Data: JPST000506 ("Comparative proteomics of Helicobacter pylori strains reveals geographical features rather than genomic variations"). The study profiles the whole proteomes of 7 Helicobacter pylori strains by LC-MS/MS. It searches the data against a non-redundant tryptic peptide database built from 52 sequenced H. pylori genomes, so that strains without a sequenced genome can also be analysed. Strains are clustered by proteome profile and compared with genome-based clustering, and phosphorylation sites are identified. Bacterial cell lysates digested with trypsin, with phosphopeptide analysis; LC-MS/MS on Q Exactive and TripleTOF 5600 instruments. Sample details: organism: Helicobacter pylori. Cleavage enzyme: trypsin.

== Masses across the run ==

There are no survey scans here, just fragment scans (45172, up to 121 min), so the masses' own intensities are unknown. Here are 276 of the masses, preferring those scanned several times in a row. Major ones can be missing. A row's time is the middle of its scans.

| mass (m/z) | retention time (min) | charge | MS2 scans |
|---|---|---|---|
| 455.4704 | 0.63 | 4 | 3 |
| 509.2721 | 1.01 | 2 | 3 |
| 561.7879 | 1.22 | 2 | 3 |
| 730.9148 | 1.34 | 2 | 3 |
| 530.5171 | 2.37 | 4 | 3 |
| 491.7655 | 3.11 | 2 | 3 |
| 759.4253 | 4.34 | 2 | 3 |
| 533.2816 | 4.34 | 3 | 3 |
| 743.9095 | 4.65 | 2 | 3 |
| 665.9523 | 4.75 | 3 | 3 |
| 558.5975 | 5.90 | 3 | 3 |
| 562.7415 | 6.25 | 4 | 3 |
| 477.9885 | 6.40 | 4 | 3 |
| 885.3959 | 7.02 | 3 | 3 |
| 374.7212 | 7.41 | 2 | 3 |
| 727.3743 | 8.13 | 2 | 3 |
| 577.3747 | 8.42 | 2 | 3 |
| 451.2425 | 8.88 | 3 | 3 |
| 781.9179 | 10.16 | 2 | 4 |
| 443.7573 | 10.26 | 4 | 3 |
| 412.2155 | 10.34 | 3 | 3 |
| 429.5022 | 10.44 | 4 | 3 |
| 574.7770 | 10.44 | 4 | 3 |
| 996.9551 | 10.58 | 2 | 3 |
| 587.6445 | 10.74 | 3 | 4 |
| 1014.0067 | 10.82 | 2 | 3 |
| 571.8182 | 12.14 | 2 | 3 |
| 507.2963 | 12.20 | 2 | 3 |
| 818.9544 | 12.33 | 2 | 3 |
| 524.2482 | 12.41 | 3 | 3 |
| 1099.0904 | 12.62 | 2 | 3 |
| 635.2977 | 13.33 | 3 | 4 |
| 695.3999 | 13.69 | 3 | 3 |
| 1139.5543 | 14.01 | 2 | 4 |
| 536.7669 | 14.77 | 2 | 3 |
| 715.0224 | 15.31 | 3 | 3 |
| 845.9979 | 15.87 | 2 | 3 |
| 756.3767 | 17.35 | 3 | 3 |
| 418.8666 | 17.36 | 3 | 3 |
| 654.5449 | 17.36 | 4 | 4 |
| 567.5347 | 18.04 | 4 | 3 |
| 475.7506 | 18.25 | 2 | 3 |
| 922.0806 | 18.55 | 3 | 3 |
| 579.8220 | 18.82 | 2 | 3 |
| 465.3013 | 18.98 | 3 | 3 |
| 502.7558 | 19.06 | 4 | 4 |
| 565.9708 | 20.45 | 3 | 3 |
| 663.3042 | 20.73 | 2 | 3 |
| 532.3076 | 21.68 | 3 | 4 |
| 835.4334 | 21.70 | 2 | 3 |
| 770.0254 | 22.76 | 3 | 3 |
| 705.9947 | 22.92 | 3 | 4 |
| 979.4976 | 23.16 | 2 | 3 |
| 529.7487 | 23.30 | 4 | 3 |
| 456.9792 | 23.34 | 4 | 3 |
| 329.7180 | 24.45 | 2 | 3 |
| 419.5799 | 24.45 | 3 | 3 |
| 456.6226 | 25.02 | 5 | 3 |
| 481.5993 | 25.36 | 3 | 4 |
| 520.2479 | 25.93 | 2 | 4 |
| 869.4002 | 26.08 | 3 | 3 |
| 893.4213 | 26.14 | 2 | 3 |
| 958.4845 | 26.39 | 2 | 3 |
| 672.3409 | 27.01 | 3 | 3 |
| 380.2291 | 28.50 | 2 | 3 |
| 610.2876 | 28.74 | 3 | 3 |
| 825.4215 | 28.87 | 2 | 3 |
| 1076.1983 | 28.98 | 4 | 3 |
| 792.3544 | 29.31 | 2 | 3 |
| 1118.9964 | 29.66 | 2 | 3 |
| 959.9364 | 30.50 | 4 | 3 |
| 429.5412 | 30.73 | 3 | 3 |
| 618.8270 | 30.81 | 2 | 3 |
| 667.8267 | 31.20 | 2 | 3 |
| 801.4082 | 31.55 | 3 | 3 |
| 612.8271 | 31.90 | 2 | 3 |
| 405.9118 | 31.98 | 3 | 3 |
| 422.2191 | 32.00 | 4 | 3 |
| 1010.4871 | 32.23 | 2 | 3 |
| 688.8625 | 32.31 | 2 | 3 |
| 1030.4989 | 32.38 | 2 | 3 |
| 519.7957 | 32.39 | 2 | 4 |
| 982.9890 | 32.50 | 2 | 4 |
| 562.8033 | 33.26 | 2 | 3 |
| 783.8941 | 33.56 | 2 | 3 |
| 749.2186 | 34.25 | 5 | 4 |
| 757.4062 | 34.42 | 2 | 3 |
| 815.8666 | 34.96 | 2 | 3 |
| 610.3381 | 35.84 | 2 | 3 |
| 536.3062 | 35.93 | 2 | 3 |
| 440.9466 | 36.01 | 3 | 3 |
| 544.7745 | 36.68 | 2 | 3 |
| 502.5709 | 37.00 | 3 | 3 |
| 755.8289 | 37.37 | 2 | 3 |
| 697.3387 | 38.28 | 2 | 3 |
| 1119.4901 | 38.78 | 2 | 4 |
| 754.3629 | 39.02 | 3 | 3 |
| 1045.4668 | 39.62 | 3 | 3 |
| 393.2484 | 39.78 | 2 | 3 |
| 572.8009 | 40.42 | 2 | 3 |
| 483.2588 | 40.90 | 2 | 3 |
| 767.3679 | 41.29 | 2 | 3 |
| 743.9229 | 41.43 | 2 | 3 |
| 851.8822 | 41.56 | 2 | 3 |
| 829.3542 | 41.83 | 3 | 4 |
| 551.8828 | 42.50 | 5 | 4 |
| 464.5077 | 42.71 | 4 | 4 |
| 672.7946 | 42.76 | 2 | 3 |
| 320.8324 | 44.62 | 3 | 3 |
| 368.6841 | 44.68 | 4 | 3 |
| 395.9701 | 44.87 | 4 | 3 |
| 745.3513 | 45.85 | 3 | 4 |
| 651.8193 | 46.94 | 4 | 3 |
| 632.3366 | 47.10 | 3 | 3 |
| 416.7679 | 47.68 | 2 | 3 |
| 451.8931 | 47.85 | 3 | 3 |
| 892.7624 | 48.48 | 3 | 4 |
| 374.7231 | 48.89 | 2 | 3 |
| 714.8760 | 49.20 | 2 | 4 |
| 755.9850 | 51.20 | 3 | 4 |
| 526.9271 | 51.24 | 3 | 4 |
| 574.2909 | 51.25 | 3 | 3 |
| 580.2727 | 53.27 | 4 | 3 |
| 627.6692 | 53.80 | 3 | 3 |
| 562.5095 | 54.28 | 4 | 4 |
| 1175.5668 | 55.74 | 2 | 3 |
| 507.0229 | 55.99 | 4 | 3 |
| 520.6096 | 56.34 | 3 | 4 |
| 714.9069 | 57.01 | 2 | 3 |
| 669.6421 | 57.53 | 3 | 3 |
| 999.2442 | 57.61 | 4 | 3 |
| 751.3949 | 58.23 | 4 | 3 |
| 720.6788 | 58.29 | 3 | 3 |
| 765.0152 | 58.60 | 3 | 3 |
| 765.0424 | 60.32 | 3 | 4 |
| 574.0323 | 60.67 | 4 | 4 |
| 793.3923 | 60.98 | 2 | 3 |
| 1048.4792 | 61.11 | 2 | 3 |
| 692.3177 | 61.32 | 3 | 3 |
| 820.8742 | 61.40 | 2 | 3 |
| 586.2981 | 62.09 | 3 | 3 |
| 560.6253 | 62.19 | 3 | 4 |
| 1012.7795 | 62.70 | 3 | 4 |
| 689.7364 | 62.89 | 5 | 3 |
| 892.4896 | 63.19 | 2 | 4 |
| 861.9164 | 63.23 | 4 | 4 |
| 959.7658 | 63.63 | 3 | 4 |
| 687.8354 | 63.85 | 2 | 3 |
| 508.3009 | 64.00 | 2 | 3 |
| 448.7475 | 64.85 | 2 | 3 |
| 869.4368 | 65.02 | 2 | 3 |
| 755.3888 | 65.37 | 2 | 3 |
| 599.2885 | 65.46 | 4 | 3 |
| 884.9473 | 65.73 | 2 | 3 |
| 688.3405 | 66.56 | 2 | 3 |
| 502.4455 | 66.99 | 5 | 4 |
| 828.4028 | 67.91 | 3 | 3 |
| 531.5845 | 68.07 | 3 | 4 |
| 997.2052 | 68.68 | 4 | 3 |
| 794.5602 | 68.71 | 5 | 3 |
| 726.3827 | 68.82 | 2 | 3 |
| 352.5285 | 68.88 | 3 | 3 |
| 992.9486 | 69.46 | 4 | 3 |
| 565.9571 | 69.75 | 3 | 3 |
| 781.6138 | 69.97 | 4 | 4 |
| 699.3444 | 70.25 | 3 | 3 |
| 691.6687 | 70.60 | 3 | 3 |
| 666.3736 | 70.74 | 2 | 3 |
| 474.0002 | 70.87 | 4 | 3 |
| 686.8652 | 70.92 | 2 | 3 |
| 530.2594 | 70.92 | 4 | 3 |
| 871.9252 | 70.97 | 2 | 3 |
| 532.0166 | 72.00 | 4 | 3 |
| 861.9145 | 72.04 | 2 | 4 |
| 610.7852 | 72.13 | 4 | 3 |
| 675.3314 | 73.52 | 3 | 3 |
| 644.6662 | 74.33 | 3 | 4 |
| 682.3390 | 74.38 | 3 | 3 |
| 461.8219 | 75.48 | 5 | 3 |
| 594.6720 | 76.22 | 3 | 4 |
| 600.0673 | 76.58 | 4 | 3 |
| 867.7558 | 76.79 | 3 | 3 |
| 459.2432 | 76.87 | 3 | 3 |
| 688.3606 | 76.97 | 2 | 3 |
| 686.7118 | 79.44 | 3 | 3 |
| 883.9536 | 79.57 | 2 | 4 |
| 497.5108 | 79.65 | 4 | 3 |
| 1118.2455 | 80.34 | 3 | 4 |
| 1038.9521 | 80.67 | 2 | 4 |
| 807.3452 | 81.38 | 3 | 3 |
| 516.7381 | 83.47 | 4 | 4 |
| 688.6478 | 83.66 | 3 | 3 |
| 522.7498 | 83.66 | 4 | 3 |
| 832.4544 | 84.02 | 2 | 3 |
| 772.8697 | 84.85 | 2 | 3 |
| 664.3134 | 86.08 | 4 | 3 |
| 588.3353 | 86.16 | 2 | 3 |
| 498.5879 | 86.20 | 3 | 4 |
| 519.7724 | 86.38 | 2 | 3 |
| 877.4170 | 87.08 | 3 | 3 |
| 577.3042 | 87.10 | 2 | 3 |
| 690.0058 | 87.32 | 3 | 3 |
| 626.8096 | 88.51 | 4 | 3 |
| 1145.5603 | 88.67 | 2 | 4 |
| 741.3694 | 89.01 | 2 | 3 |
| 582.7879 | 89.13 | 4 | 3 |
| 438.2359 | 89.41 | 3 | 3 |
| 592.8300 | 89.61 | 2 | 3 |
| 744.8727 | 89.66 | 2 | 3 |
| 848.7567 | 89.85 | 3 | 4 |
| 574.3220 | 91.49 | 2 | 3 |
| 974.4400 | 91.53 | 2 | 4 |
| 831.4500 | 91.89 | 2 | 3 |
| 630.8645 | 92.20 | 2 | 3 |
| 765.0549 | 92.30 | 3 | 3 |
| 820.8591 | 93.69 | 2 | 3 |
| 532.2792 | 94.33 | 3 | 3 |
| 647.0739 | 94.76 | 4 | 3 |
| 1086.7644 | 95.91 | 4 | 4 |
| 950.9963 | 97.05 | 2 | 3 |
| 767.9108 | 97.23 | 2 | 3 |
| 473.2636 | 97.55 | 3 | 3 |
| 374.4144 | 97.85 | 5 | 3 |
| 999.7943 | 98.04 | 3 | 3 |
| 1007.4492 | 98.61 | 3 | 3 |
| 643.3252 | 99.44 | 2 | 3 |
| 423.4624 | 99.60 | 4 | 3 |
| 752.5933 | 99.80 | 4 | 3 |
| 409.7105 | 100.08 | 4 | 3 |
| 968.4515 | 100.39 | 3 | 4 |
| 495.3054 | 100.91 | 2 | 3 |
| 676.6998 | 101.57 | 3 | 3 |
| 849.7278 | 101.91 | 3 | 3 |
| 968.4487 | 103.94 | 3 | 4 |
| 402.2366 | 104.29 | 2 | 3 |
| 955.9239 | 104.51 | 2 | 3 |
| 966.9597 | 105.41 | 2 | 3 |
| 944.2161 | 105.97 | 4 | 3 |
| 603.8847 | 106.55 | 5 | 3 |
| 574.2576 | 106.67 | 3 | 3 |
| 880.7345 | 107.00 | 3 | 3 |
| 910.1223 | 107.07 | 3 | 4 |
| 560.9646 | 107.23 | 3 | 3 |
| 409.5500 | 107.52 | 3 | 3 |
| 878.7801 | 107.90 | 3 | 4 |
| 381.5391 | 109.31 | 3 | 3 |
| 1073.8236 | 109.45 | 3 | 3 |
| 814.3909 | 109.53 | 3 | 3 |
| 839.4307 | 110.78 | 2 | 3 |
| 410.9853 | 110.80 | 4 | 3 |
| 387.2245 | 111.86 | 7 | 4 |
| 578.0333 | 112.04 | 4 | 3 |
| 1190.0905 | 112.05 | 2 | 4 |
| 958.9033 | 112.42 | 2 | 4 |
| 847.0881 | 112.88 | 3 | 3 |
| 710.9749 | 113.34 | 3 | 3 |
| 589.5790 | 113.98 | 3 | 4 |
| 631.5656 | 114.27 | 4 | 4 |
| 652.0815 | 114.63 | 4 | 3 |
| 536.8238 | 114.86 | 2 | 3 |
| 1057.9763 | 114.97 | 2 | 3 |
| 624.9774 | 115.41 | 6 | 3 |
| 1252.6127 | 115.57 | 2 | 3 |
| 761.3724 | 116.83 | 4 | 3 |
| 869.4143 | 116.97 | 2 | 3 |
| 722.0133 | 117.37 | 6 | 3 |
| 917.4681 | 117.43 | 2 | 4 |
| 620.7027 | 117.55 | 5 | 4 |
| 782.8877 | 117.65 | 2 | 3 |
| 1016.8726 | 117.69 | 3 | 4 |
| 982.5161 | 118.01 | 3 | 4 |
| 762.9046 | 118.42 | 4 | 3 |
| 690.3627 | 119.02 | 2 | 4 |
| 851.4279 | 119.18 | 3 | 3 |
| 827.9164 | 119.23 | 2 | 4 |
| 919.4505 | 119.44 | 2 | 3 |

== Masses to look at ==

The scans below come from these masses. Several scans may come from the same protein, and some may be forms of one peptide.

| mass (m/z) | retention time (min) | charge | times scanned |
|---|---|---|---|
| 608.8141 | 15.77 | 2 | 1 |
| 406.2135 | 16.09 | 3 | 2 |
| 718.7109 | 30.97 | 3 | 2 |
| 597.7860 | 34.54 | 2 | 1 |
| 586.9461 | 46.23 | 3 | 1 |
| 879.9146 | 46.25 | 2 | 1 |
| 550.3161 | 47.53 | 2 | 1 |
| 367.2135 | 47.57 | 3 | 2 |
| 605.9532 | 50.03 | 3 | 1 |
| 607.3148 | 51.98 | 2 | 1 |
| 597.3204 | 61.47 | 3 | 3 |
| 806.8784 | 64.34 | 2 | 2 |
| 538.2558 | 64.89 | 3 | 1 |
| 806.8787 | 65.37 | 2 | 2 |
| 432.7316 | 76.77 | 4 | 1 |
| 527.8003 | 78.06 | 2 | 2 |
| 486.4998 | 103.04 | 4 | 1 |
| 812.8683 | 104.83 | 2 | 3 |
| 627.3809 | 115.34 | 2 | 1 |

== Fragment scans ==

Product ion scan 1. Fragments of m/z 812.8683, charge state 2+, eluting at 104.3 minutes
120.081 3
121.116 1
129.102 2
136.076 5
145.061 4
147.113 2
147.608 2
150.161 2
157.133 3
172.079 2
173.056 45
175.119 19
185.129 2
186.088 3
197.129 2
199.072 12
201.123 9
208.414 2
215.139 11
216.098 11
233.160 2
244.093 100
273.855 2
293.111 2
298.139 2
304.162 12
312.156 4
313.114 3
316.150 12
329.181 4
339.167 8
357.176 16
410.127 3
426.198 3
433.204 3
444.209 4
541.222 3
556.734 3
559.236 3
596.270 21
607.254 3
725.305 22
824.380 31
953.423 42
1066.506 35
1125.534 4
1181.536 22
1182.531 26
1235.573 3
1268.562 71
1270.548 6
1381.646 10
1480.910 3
Identified fragments:
immonium Y: 136.076
a2: 145.061
int AL-28: 157.133
b2: 173.056
y1: 175.119
int AL: 185.129
int LS: 201.123
a3: 216.098
b3: 244.093
int EY: 293.111
int LSD-18: 298.139
y2: 304.162
int LSD: 316.150
a4: 329.181
b4-18: 339.167
b4: 357.176
b5-18: 426.198
y3: 433.204
b5: 444.209
b6-18: 541.222
b6: 559.236
y4: 596.270
y5: 725.305
y6: 824.380
y7: 953.423
y8: 1066.506
y9: 1181.536
y9+i: 1182.531
y10: 1268.562
y11: 1381.646
Proposed sequence: DGALSDIEVEYEER
Est. probability: 99%
From: Valine--tRNA ligase (valS, P56000)

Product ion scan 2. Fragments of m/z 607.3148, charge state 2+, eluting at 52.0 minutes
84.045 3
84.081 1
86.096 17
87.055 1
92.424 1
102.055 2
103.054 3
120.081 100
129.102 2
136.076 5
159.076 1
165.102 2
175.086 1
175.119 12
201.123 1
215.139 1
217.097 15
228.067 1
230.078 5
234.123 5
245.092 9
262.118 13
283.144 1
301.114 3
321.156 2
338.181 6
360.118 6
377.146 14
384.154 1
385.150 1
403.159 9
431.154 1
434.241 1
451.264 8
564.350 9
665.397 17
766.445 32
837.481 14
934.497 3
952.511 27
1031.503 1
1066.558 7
Identified fragments:
immonium L/I: 86.096
immonium N: 87.055
immonium F: 120.081
immonium Y: 136.076
y1: 175.119
int TL: 215.139
int ND: 230.078
a2: 234.123
b2-17: 245.092
b2: 262.118
int NDA: 301.114
y2-17: 321.156
y2: 338.181
b3-17: 360.118
b3: 377.146
b4-17: 431.154
y3-17: 434.241
y3: 451.264
y4: 564.350
y5: 665.397
y6: 766.445
y7: 837.481
y8-18: 934.497
y8: 952.511
y9: 1066.558
Proposed sequence: FNDATTLLYR
Est. probability: 99%
From: Valine--tRNA ligase (valS, P56000)

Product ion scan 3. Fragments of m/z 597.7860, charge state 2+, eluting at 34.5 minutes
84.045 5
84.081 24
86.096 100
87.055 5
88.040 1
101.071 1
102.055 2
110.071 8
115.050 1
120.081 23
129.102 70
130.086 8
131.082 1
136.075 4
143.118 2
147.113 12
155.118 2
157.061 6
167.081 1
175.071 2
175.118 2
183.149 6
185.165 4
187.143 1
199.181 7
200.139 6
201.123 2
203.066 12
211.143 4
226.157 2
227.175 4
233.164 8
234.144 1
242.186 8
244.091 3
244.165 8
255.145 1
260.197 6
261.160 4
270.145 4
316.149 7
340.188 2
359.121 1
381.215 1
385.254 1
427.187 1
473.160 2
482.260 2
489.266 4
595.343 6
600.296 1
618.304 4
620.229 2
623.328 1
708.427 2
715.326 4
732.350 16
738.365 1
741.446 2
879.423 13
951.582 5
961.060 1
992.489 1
Identified fragments:
immonium E-18: 84.045
immonium K-17: 84.081
immonium L/I: 86.096
immonium N: 87.055
immonium D: 88.040
immonium E: 102.055
immonium F: 120.081
y1-18: 129.102
y1-17: 130.086
y1: 147.113
a2: 175.071
b2: 203.066
int LF-28: 233.164
y2-18: 242.186
int NE: 244.091
y2: 260.197
int LF: 261.160
b3: 316.149
int END: 359.121
int NEND: 473.160
y4: 489.266
y5-18: 600.296
y5: 618.304
y6-17: 715.326
y6: 732.350
y7: 879.423
y8: 992.489
Proposed sequence: SDLFNENDLK
Est. probability: 99%
From: a variant or close relative of Valine--tRNA ligase (valS, P56000)

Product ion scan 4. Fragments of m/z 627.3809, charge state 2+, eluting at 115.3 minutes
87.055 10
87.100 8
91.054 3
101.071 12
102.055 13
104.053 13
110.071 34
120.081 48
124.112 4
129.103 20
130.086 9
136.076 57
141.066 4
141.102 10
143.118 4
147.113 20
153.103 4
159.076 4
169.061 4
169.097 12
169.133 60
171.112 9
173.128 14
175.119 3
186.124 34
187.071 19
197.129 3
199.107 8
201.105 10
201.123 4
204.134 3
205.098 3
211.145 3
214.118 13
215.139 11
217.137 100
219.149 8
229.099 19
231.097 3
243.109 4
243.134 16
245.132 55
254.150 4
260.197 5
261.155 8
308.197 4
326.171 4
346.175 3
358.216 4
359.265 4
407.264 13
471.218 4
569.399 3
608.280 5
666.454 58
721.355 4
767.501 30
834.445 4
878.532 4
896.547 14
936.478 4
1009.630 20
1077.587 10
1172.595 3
Identified fragments:
immonium E: 102.055
immonium M: 104.053
y1-18: 129.103
y1-17: 130.086
y1: 147.113
a2: 217.137
b2: 245.132
y2: 260.197
int PPI: 308.197
b3: 358.216
y3: 359.265
int PPIV: 407.264
y5: 569.399
y6: 666.454
y7: 767.501
y8-18: 878.532
y8: 896.547
y9: 1009.630
Proposed sequence: IMLETPPIVLK
Est. probability: 99%
From: Valine--tRNA ligase (valS, P56000)

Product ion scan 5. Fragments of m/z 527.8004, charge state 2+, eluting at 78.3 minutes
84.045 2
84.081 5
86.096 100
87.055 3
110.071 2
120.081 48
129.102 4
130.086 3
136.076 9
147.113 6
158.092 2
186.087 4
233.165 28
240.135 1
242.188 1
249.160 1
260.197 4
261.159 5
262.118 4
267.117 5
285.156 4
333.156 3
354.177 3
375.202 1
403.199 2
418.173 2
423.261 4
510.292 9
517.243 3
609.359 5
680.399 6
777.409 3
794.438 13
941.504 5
Identified fragments:
immonium K-17: 84.081
immonium L/I: 86.096
immonium N: 87.055
immonium F: 120.081
y1-18: 129.102
y1-17: 130.086
immonium Y: 136.076
y1: 147.113
int NA-28: 158.092
int NA: 186.087
a2: 233.165
y2-18: 242.188
y2: 260.197
b2: 261.159
int FN: 262.118
int NAV: 285.156
int FNA: 333.156
b3: 375.202
y3: 423.261
y4: 510.292
y5: 609.359
y6: 680.399
y7-17: 777.409
y7: 794.438
y8: 941.504
Proposed sequence: IFNAVSYLK
Est. probability: 50%
Alternative assignments: LFNAVSYLK (50%)
I/L variants: identical fragment masses.
From: a variant or close relative of Valine--tRNA ligase (valS, P56000)

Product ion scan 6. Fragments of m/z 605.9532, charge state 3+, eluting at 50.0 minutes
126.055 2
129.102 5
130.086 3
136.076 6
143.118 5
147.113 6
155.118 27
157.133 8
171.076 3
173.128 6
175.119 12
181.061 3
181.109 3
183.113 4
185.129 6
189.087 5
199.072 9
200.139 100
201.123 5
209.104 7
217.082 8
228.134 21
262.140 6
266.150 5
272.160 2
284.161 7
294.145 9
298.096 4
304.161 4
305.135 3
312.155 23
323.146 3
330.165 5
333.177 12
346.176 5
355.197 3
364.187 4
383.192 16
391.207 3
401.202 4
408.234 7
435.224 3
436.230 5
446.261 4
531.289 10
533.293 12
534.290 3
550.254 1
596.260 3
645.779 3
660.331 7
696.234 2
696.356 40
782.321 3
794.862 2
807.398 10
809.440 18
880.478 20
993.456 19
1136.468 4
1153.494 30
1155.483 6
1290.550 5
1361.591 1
Identified fragments:
y1: 175.119
a2: 200.139
b2: 228.134
y4^2: 266.150
y2: 304.161
int NAH: 323.146
int LNAH: 436.230
y4: 531.289
y10^2: 645.779
y5: 660.331
y13^2: 794.862
y6: 807.398
y8: 993.456
y9-17: 1136.468
y9: 1153.494
y10: 1290.550
y11: 1361.591
Proposed sequence: (+57.02)-GILNAHC(+57.02)GEFENLER
Est. probability: 70%
Alternative assignments: another sequence or form (30%)
From: Valine--tRNA ligase (valS, P56000), if the peptide is right

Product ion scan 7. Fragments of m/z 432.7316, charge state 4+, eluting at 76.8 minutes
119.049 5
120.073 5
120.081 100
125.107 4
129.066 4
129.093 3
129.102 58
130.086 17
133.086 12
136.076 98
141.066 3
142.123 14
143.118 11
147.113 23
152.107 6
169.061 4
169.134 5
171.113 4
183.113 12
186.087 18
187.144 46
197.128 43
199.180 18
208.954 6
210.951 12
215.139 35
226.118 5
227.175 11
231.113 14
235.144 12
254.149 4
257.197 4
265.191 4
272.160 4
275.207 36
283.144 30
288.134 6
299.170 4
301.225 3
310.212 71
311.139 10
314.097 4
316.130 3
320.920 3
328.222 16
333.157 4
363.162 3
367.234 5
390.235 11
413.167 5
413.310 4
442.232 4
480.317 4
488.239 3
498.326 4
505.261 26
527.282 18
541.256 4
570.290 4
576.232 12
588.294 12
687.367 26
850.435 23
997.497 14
Identified fragments: -
Proposed sequence: no reliable match

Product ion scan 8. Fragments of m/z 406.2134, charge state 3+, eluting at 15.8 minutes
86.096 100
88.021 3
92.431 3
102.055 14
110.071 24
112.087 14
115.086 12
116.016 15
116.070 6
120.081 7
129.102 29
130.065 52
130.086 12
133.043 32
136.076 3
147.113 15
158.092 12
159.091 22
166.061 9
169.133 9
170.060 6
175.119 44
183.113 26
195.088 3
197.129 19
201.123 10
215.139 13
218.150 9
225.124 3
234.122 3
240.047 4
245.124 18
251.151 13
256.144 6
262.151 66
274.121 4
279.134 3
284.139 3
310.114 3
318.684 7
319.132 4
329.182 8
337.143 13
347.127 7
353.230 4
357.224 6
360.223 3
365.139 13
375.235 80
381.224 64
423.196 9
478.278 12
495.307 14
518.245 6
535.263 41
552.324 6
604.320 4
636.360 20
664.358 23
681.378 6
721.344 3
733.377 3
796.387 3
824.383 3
Identified fragments:
immonium L/I: 86.096
a1: 102.055
immonium R-17: 112.087
immonium C(cam): 133.043
y1-17: 158.092
immonium W: 159.091
y1: 175.119
int IS-18: 183.113
int IS: 201.123
a2: 215.139
b2-18: 225.124
y2-17: 245.124
int PW-28: 256.144
y2: 262.151
int C(+57.02)I: 274.121
int PW: 284.139
y3-18: 357.224
y3: 375.235
b3-18: 381.224
b4-18: 478.278
y4: 535.263
b5-18: 664.358
y5: 721.344
b6-18: 824.383
Proposed sequence: ELRPWC(+57.02)ISR
Est. probability: 99%
From: Valine--tRNA ligase (valS, P56000)

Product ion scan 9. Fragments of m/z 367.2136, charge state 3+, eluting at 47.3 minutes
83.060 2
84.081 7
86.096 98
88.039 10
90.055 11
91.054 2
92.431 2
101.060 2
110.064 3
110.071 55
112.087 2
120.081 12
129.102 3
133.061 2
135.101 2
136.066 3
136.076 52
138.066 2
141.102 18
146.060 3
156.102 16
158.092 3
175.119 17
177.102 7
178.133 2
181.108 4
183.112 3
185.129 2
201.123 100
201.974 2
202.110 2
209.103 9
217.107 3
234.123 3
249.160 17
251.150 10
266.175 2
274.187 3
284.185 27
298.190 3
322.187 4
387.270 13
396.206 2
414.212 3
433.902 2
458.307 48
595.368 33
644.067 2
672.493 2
Identified fragments:
immonium L/I: 86.096
a1: 88.039
immonium H: 110.071
immonium R-17: 112.087
immonium Y: 136.076
y1-17: 158.092
y1: 175.119
int HA-28: 181.108
int AL: 185.129
a2: 201.123
int HA: 209.103
int LH: 251.150
y2: 274.187
y5^2: 298.190
int LHA: 322.187
y3: 387.270
int YLH: 414.212
y4: 458.307
y5: 595.368
Proposed sequence: DIYLHALVR
Est. probability: 98%
From: Valine--tRNA ligase (valS, P56000)

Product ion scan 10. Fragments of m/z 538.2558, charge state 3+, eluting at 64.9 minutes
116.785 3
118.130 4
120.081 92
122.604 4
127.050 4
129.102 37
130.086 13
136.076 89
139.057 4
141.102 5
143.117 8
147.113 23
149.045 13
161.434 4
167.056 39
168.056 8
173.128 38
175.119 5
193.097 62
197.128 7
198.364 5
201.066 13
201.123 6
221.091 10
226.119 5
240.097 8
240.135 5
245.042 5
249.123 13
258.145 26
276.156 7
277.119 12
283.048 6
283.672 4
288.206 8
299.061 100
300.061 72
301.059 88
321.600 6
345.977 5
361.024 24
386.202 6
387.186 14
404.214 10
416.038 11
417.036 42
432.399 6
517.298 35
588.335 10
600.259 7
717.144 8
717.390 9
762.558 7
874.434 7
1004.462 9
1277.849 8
Identified fragments:
immonium F: 120.081
y1-18: 129.102
y1-17: 130.086
immonium Y: 136.076
y1: 147.113
a2: 193.097
b2: 221.091
y2-18: 258.145
y2: 276.156
y3-18: 386.202
y3-17: 387.186
y3: 404.214
y4: 517.298
y5: 588.335
Proposed sequence: GYFEIDGNEAIQEK
Est. probability: 99%
From: Valine--tRNA ligase (valS, P56000)

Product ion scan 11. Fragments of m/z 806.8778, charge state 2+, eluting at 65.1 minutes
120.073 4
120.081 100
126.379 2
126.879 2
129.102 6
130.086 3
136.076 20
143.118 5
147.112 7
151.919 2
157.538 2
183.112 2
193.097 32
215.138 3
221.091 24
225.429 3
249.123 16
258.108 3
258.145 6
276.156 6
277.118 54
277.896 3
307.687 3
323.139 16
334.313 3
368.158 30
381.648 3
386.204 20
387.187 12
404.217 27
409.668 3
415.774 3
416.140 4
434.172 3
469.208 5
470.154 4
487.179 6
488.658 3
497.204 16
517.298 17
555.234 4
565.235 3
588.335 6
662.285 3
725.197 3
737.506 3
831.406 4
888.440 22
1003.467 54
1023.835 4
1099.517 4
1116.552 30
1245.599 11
The same neutral mass as scan 10, at another charge and at about the same time. Shared peaks include that scan's b2, y1, y2, y3, y4 and y5.
Identified fragments:
immonium F: 120.081
y1-18: 129.102
y1-17: 130.086
immonium Y: 136.076
y1: 147.112
a2: 193.097
b2: 221.091
int FE-28: 249.123
int QE: 258.108
y2-18: 258.145
y2: 276.156
int FE: 277.118
b3: 368.158
y3-18: 386.204
y3-17: 387.187
y3: 404.217
int DGNE: 416.140
a4: 469.208
b4: 497.204
y4: 517.298
y5: 588.335
y8: 888.440
y9: 1003.467
y10-17: 1099.517
y10: 1116.552
y11: 1245.599
Proposed sequence: GYFEIDGNEAIQEK
Est. probability: 99%
From: Valine--tRNA ligase (valS, P56000)

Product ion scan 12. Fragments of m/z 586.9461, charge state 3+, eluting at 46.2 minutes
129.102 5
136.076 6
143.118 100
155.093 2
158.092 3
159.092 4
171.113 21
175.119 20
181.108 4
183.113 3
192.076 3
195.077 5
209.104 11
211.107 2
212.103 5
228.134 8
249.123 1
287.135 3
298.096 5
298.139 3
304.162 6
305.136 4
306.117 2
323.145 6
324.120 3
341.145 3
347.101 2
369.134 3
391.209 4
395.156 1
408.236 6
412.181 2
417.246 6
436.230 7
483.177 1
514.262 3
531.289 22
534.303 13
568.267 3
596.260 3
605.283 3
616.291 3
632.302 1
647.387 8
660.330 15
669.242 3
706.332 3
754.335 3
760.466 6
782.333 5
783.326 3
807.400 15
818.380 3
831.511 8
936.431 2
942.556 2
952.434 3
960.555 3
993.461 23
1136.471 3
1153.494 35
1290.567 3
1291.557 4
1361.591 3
Identified fragments:
a2: 143.118
y1-17: 158.092
b2: 171.113
y1: 175.119
int AH-28: 181.108
int AH: 209.104
int LN: 228.134
y2-17: 287.135
int HC(+57.02): 298.096
y2: 304.162
int NAH: 323.145
int C(+57.02)GE: 347.101
int AHC(+57.02): 369.134
y3: 417.246
int LNAH: 436.230
int NAHC(+57.02): 483.177
y4-17: 514.262
y4: 531.289
y5: 660.330
y6: 807.400
b9: 952.434
y8: 993.461
y9-17: 1136.471
y9: 1153.494
y11: 1361.591
Proposed sequence: GILNAHC(+57.02)GEFENLER
Est. probability: 99%
From: Valine--tRNA ligase (valS, P56000)
Probably co-isolated: NPEAILPVYR [z=2] - b2 212.103, b3 341.145, b4 412.181, y4 534.303, y5 647.387, y7 831.511, y8 960.555

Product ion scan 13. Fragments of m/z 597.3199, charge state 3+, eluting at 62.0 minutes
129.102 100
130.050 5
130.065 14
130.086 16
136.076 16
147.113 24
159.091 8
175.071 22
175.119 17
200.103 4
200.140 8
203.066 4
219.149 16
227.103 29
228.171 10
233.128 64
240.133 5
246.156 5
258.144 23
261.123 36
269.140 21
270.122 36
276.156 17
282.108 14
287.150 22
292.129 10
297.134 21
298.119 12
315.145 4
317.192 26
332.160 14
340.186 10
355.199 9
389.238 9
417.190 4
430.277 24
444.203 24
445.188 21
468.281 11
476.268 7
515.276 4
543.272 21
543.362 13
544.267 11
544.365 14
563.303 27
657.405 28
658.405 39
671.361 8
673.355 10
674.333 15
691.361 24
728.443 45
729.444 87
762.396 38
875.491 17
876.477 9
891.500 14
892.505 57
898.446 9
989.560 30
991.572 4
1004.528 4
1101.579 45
Identified fragments:
y1-18: 129.102
y1-17: 130.086
y1: 147.113
immonium W: 159.091
y2-18: 258.144
y2: 276.156
a2: 287.150
b2-18: 297.134
b2-17: 298.119
b2: 315.145
int PEI: 340.186
int KPE: 355.199
y3: 389.238
b3-18: 444.203
b3-17: 445.188
int KPEI: 468.281
y4: 476.268
b4-18: 543.272
y5: 563.303
b5-18: 671.361
y6-18: 673.355
y6-17: 674.333
y6: 691.361
y7: 762.396
y8: 875.491
b7-17: 898.446
y9: 1004.528
y10: 1101.579
Proposed sequence: QWFVKPEIAQSSIEK
Est. probability: 99%
From: Valine--tRNA ligase (valS, P56000)
Probably co-isolated: DSPYANLIAAR [z=2] - y1 175.119, b2 203.066, y2 246.156, y3 317.192, y4 430.277, y5 543.362, y6 657.405, y7 728.443, y8 891.500

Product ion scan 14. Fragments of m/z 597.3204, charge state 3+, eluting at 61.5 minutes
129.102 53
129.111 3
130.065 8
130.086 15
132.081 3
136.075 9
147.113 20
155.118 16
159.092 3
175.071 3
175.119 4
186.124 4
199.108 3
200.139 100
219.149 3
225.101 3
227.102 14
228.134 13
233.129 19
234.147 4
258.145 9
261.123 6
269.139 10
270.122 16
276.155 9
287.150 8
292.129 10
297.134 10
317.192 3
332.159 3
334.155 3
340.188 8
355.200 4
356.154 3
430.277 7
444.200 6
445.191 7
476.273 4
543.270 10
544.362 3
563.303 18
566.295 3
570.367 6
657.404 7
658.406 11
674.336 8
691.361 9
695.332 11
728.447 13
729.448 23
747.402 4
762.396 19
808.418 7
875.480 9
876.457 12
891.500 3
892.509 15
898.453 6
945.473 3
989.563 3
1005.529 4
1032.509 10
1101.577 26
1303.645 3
The same precursor as scan 13. Recurring here: that scan's y1, y2, y4, y5, y6, y7, y8 and y10.
Identified fragments:
y1-18: 129.102
y1-17: 130.086
y1: 147.113
immonium W: 159.092
y2-18: 258.145
y2: 276.155
a2: 287.150
b2-18: 297.134
int PEI: 340.188
int KPE: 355.200
b3-18: 444.200
b3-17: 445.191
y4: 476.273
b4-18: 543.270
y5: 563.303
y6-17: 674.336
y6: 691.361
y7: 762.396
y8: 875.480
y10: 1101.577
Proposed sequence: QWFVKPEIAQSSIEK
Est. probability: 99%
From: Valine--tRNA ligase (valS, P56000)
Probably co-isolated: DSPYANLIAAR [z=2] - y1 175.119, y3 317.192, y4 430.277, y6 657.404, y8 891.500

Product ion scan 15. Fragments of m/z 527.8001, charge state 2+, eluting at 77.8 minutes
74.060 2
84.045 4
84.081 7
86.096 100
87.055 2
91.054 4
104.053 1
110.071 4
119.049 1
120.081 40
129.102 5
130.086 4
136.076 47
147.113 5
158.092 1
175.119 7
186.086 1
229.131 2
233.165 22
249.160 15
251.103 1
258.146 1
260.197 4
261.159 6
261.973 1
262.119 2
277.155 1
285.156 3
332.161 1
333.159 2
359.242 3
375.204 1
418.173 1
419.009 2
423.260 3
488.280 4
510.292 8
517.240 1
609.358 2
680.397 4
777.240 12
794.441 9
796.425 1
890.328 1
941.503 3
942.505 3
Identified fragments:
immonium K-17: 84.081
immonium L/I: 86.096
immonium N: 87.055
immonium F: 120.081
y1-18: 129.102
y1-17: 130.086
immonium Y: 136.076
y1: 147.113
int NA-28: 158.092
int NA: 186.086
a2: 233.165
int YL-28: 249.160
int SY: 251.103
int AVS: 258.146
y2: 260.197
b2: 261.159
int FN: 262.119
int YL: 277.155
int NAV: 285.156
b3: 375.204
y3: 423.260
y4: 510.292
y5: 609.358
y6: 680.397
y7: 794.441
y8: 941.503
y8+i: 942.505
Proposed sequence: IFNAVSYLK
Est. probability: 50%
Alternative assignments: LFNAVSYLK (50%)
I/L variants: identical fragment masses.
From: a variant or close relative of Valine--tRNA ligase (valS, P56000)

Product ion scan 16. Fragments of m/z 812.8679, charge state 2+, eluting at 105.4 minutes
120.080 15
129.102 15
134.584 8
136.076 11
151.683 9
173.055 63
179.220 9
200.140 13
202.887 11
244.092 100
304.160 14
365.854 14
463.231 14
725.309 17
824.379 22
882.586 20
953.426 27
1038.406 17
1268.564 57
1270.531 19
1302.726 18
Same precursor as scan 1. Recurring here: scan 1's b2, b3, y2, y5, y6, y7 and y10.
Identified fragments:
immonium Y: 136.076
b2: 173.055
b3: 244.092
y2: 304.160
y5: 725.309
y6: 824.379
y7: 953.426
y10: 1268.564
Proposed sequence: DGALSDIEVEYEER
Est. probability: 99%
From: Valine--tRNA ligase (valS, P56000)

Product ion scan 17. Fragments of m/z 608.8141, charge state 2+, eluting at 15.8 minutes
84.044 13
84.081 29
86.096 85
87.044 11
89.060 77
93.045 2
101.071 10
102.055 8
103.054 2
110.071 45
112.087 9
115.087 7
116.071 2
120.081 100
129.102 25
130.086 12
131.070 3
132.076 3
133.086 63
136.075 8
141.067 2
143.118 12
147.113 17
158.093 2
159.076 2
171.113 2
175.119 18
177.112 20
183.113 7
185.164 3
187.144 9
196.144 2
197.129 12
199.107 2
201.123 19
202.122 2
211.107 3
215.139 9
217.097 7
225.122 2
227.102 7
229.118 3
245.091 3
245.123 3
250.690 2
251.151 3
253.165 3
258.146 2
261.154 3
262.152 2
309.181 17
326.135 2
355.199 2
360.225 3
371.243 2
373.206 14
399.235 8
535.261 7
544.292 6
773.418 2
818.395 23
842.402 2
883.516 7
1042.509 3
Same neutral mass as scan 8, in a different charge state and at about the same time. Shared peaks include that scan's y1, y2 and y4.
Identified fragments:
immonium E-18: 84.044
immonium L/I: 86.096
a1: 102.055
immonium R-17: 112.087
y1-17: 158.093
y1: 175.119
a2: 215.139
b2-18: 225.122
y2-17: 245.123
y2: 262.152
a3: 371.243
b3: 399.235
y4: 535.261
y8^2: 544.292
y6: 818.395
b6: 842.402
b8: 1042.509
Proposed sequence: ELRPWC(+57.02)ISR
Est. probability: 98%
From: Valine--tRNA ligase (valS, P56000)

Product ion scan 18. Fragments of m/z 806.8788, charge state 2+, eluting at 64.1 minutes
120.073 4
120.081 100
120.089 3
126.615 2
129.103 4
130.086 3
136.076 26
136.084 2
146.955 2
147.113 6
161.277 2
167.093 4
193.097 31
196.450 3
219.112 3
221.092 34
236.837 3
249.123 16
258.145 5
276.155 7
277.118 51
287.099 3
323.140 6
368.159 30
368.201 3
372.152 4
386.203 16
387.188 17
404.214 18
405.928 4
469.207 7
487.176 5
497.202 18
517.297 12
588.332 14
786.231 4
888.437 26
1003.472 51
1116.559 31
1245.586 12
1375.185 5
Same precursor as scan 11. Shared peaks include that scan's y2, y3, y4, y5, y8, y9, y10 and y11.
Identified fragments:
immonium F: 120.081
y1-18: 129.103
y1-17: 130.086
immonium Y: 136.076
y1: 147.113
a2: 193.097
b2: 221.092
int FE-28: 249.123
y2-18: 258.145
y2: 276.155
int FE: 277.118
int DGN: 287.099
b3: 368.159
int GNEA: 372.152
y3-18: 386.203
y3-17: 387.188
y3: 404.214
a4: 469.207
b4: 497.202
y4: 517.297
y5: 588.332
y8: 888.437
y9: 1003.472
y10: 1116.559
y11: 1245.586
Proposed sequence: GYFEIDGNEAIQEK
Est. probability: 99%
From: Valine--tRNA ligase (valS, P56000)

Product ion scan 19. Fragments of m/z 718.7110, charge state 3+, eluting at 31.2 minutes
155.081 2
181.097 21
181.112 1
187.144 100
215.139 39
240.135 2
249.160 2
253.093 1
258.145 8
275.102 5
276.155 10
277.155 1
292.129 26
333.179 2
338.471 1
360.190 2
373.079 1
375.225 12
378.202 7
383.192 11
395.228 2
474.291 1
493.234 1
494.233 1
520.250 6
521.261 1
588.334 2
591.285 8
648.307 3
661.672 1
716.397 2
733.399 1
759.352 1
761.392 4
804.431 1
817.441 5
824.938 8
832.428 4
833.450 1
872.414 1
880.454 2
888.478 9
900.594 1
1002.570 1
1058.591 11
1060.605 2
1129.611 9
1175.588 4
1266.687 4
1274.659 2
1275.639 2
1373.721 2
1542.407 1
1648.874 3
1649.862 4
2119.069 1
Identified fragments:
int PG: 155.081
a2: 187.144
b2: 215.139
int LY-28: 249.160
int DH: 253.093
y2-18: 258.145
y2: 276.155
int LY: 277.155
int YQ: 292.129
b3-18: 360.190
y3: 375.225
b3: 378.202
int PGLD: 383.192
y4: 474.291
int PGLDH: 520.250
y5: 588.334
int PGLDHA: 591.285
y6: 716.397
y7: 817.441
y16^2: 824.938
y17-17^2: 880.454
y8: 888.478
y10: 1058.591
y11: 1129.611
y12: 1266.687
y16: 1648.874
Proposed sequence: TLYQPGLDHAGIATQNVVEK
Est. probability: 99%
From: Valine--tRNA ligase (valS, P56000)

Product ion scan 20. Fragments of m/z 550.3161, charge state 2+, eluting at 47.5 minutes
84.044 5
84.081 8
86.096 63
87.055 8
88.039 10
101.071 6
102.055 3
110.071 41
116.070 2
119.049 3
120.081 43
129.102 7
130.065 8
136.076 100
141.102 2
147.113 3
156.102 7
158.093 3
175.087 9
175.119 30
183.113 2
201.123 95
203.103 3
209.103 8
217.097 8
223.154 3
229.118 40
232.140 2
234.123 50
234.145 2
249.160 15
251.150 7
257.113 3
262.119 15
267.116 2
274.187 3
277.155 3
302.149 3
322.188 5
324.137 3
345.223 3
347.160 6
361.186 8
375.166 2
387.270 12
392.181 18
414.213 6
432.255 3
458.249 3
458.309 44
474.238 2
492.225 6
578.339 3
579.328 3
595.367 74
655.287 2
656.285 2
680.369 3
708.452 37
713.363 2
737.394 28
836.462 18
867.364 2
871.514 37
Same neutral mass as scan 9, in a different charge state and at about the same time. Shared peaks include that scan's y1, y2, y3, y4 and y5.
Identified fragments:
immonium L/I: 86.096
a1: 88.039
immonium H: 110.071
immonium Y: 136.076
y1-17: 158.093
y1: 175.119
a2: 201.123
int HA: 209.103
int LH-28: 223.154
b2: 229.118
int IY-28: 249.160
int LH: 251.150
y2: 274.187
int IY: 277.155
int LHA: 322.188
y3: 387.270
b3: 392.181
int YLH: 414.213
y4: 458.309
y5-17: 578.339
y5: 595.367
y6: 708.452
b6: 713.363
y7: 871.514
Proposed sequence: DIYLHALVR
Est. probability: 99%
From: Valine--tRNA ligase (valS, P56000)
Probably co-isolated: NFVGTFSVAR [z=2] - b2 262.119, y3 345.223, b3 361.186, y4 432.255, y5 579.328, y6 680.369, y7 737.394, y8 836.462

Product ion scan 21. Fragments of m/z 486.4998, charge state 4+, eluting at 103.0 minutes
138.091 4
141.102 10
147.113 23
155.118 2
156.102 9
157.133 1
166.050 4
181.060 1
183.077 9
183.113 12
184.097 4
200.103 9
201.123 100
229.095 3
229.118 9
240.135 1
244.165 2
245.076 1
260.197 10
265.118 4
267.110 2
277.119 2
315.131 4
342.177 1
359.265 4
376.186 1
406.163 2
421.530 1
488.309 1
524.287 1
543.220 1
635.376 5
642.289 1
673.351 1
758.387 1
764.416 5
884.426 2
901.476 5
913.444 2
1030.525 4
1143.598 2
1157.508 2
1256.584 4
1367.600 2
Identified fragments:
y1: 147.113
int AQ: 200.103
a2: 201.123
b2: 229.118
int DE: 245.076
y2: 260.197
int EH: 267.110
int EF: 277.119
int AQD: 315.131
y3: 359.265
int FEV: 376.186
int EFE: 406.163
y4: 488.309
int EHEF: 543.220
y5: 635.376
y12^2: 758.387
y6: 764.416
y7: 901.476
y8: 1030.525
y9: 1143.598
Proposed sequence: DLAQDEKLEHEFEVIK
Est. probability: 99%
From: Valine--tRNA ligase (valS, P56000)

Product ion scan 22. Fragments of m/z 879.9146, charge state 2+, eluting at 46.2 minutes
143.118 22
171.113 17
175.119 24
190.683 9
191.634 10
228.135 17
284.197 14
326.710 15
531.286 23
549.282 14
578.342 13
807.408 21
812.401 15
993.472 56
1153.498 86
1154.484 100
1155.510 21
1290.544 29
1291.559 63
The same neutral mass as scan 12, at another charge and at about the same time. Recurring here: scan 12's b2, y1, y4, y6, y8 and y9.
Identified fragments:
a2: 143.118
b2: 171.113
y1: 175.119
int LN: 228.135
b3: 284.197
y4: 531.286
y6: 807.408
y8: 993.472
y9: 1153.498
y10: 1290.544
Proposed sequence: GILNAHC(+57.02)GEFENLER
Est. probability: 99%
From: Valine--tRNA ligase (valS, P56000)

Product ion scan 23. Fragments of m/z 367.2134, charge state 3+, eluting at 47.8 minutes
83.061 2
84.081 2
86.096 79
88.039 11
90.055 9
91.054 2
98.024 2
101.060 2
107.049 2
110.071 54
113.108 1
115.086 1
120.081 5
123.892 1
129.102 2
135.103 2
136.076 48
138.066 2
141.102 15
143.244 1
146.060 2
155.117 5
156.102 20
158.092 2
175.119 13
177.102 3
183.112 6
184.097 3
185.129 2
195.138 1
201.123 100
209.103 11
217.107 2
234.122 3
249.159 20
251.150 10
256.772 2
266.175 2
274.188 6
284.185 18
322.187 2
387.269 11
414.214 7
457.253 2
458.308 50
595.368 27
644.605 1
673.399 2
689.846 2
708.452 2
The same precursor as scan 9. Shared peaks include that scan's y1, y2, y3, y4 and y5.
Identified fragments:
immonium L/I: 86.096
a1: 88.039
immonium H: 110.071
immonium Y: 136.076
y1-17: 158.092
y1: 175.119
int AL: 185.129
a2: 201.123
int HA: 209.103
int LH: 251.150
y2: 274.188
int LHA: 322.187
y3: 387.269
int YLH: 414.214
y4: 458.308
y5: 595.368
y6: 708.452
Proposed sequence: DIYLHALVR
Est. probability: 99%
From: Valine--tRNA ligase (valS, P56000)

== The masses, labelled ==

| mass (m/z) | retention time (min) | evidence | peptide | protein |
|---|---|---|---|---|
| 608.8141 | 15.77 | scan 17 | ELRPWC(+57.02)ISR | valS |
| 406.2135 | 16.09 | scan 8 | ELRPWC(+57.02)ISR | valS |
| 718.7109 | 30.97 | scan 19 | TLYQPGLDHAGIATQNVVEK | valS |
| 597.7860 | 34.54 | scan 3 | SDLFNENDLK | a variant or close relative of valS |
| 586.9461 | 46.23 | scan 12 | GILNAHC(+57.02)GEFENLER | valS |
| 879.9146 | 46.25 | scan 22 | GILNAHC(+57.02)GEFENLER | valS |
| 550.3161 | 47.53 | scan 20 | DIYLHALVR | valS |
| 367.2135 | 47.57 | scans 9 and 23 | DIYLHALVR | valS |
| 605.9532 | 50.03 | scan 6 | (+57.02)-GILNAHC(+57.02)GEFENLER (uncertain) | valS, if the peptide is right |
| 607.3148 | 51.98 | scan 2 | FNDATTLLYR | valS |
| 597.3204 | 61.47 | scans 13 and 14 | QWFVKPEIAQSSIEK | valS |
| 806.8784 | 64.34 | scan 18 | GYFEIDGNEAIQEK | valS |
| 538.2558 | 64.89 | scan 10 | GYFEIDGNEAIQEK | valS |
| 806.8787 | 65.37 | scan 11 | GYFEIDGNEAIQEK | valS |
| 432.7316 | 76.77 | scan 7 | unknown | - |
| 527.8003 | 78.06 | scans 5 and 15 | IFNAVSYLK (I or L uncertain) | a variant or close relative of valS |
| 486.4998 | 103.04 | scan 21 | DLAQDEKLEHEFEVIK | valS |
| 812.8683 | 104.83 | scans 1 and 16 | DGALSDIEVEYEER | valS |
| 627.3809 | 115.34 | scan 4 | IMLETPPIVLK | valS |

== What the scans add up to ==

- Scans 1, 2, 3, 4, 5, 8, 9, 10, 11, 12, 13, 14, 15, 16, 17, 18, 19, 20, 21, 22 and 23: 12 peptides of Valine--tRNA ligase (valS, P56000) or of its close relatives. Scan 6 may belong here too.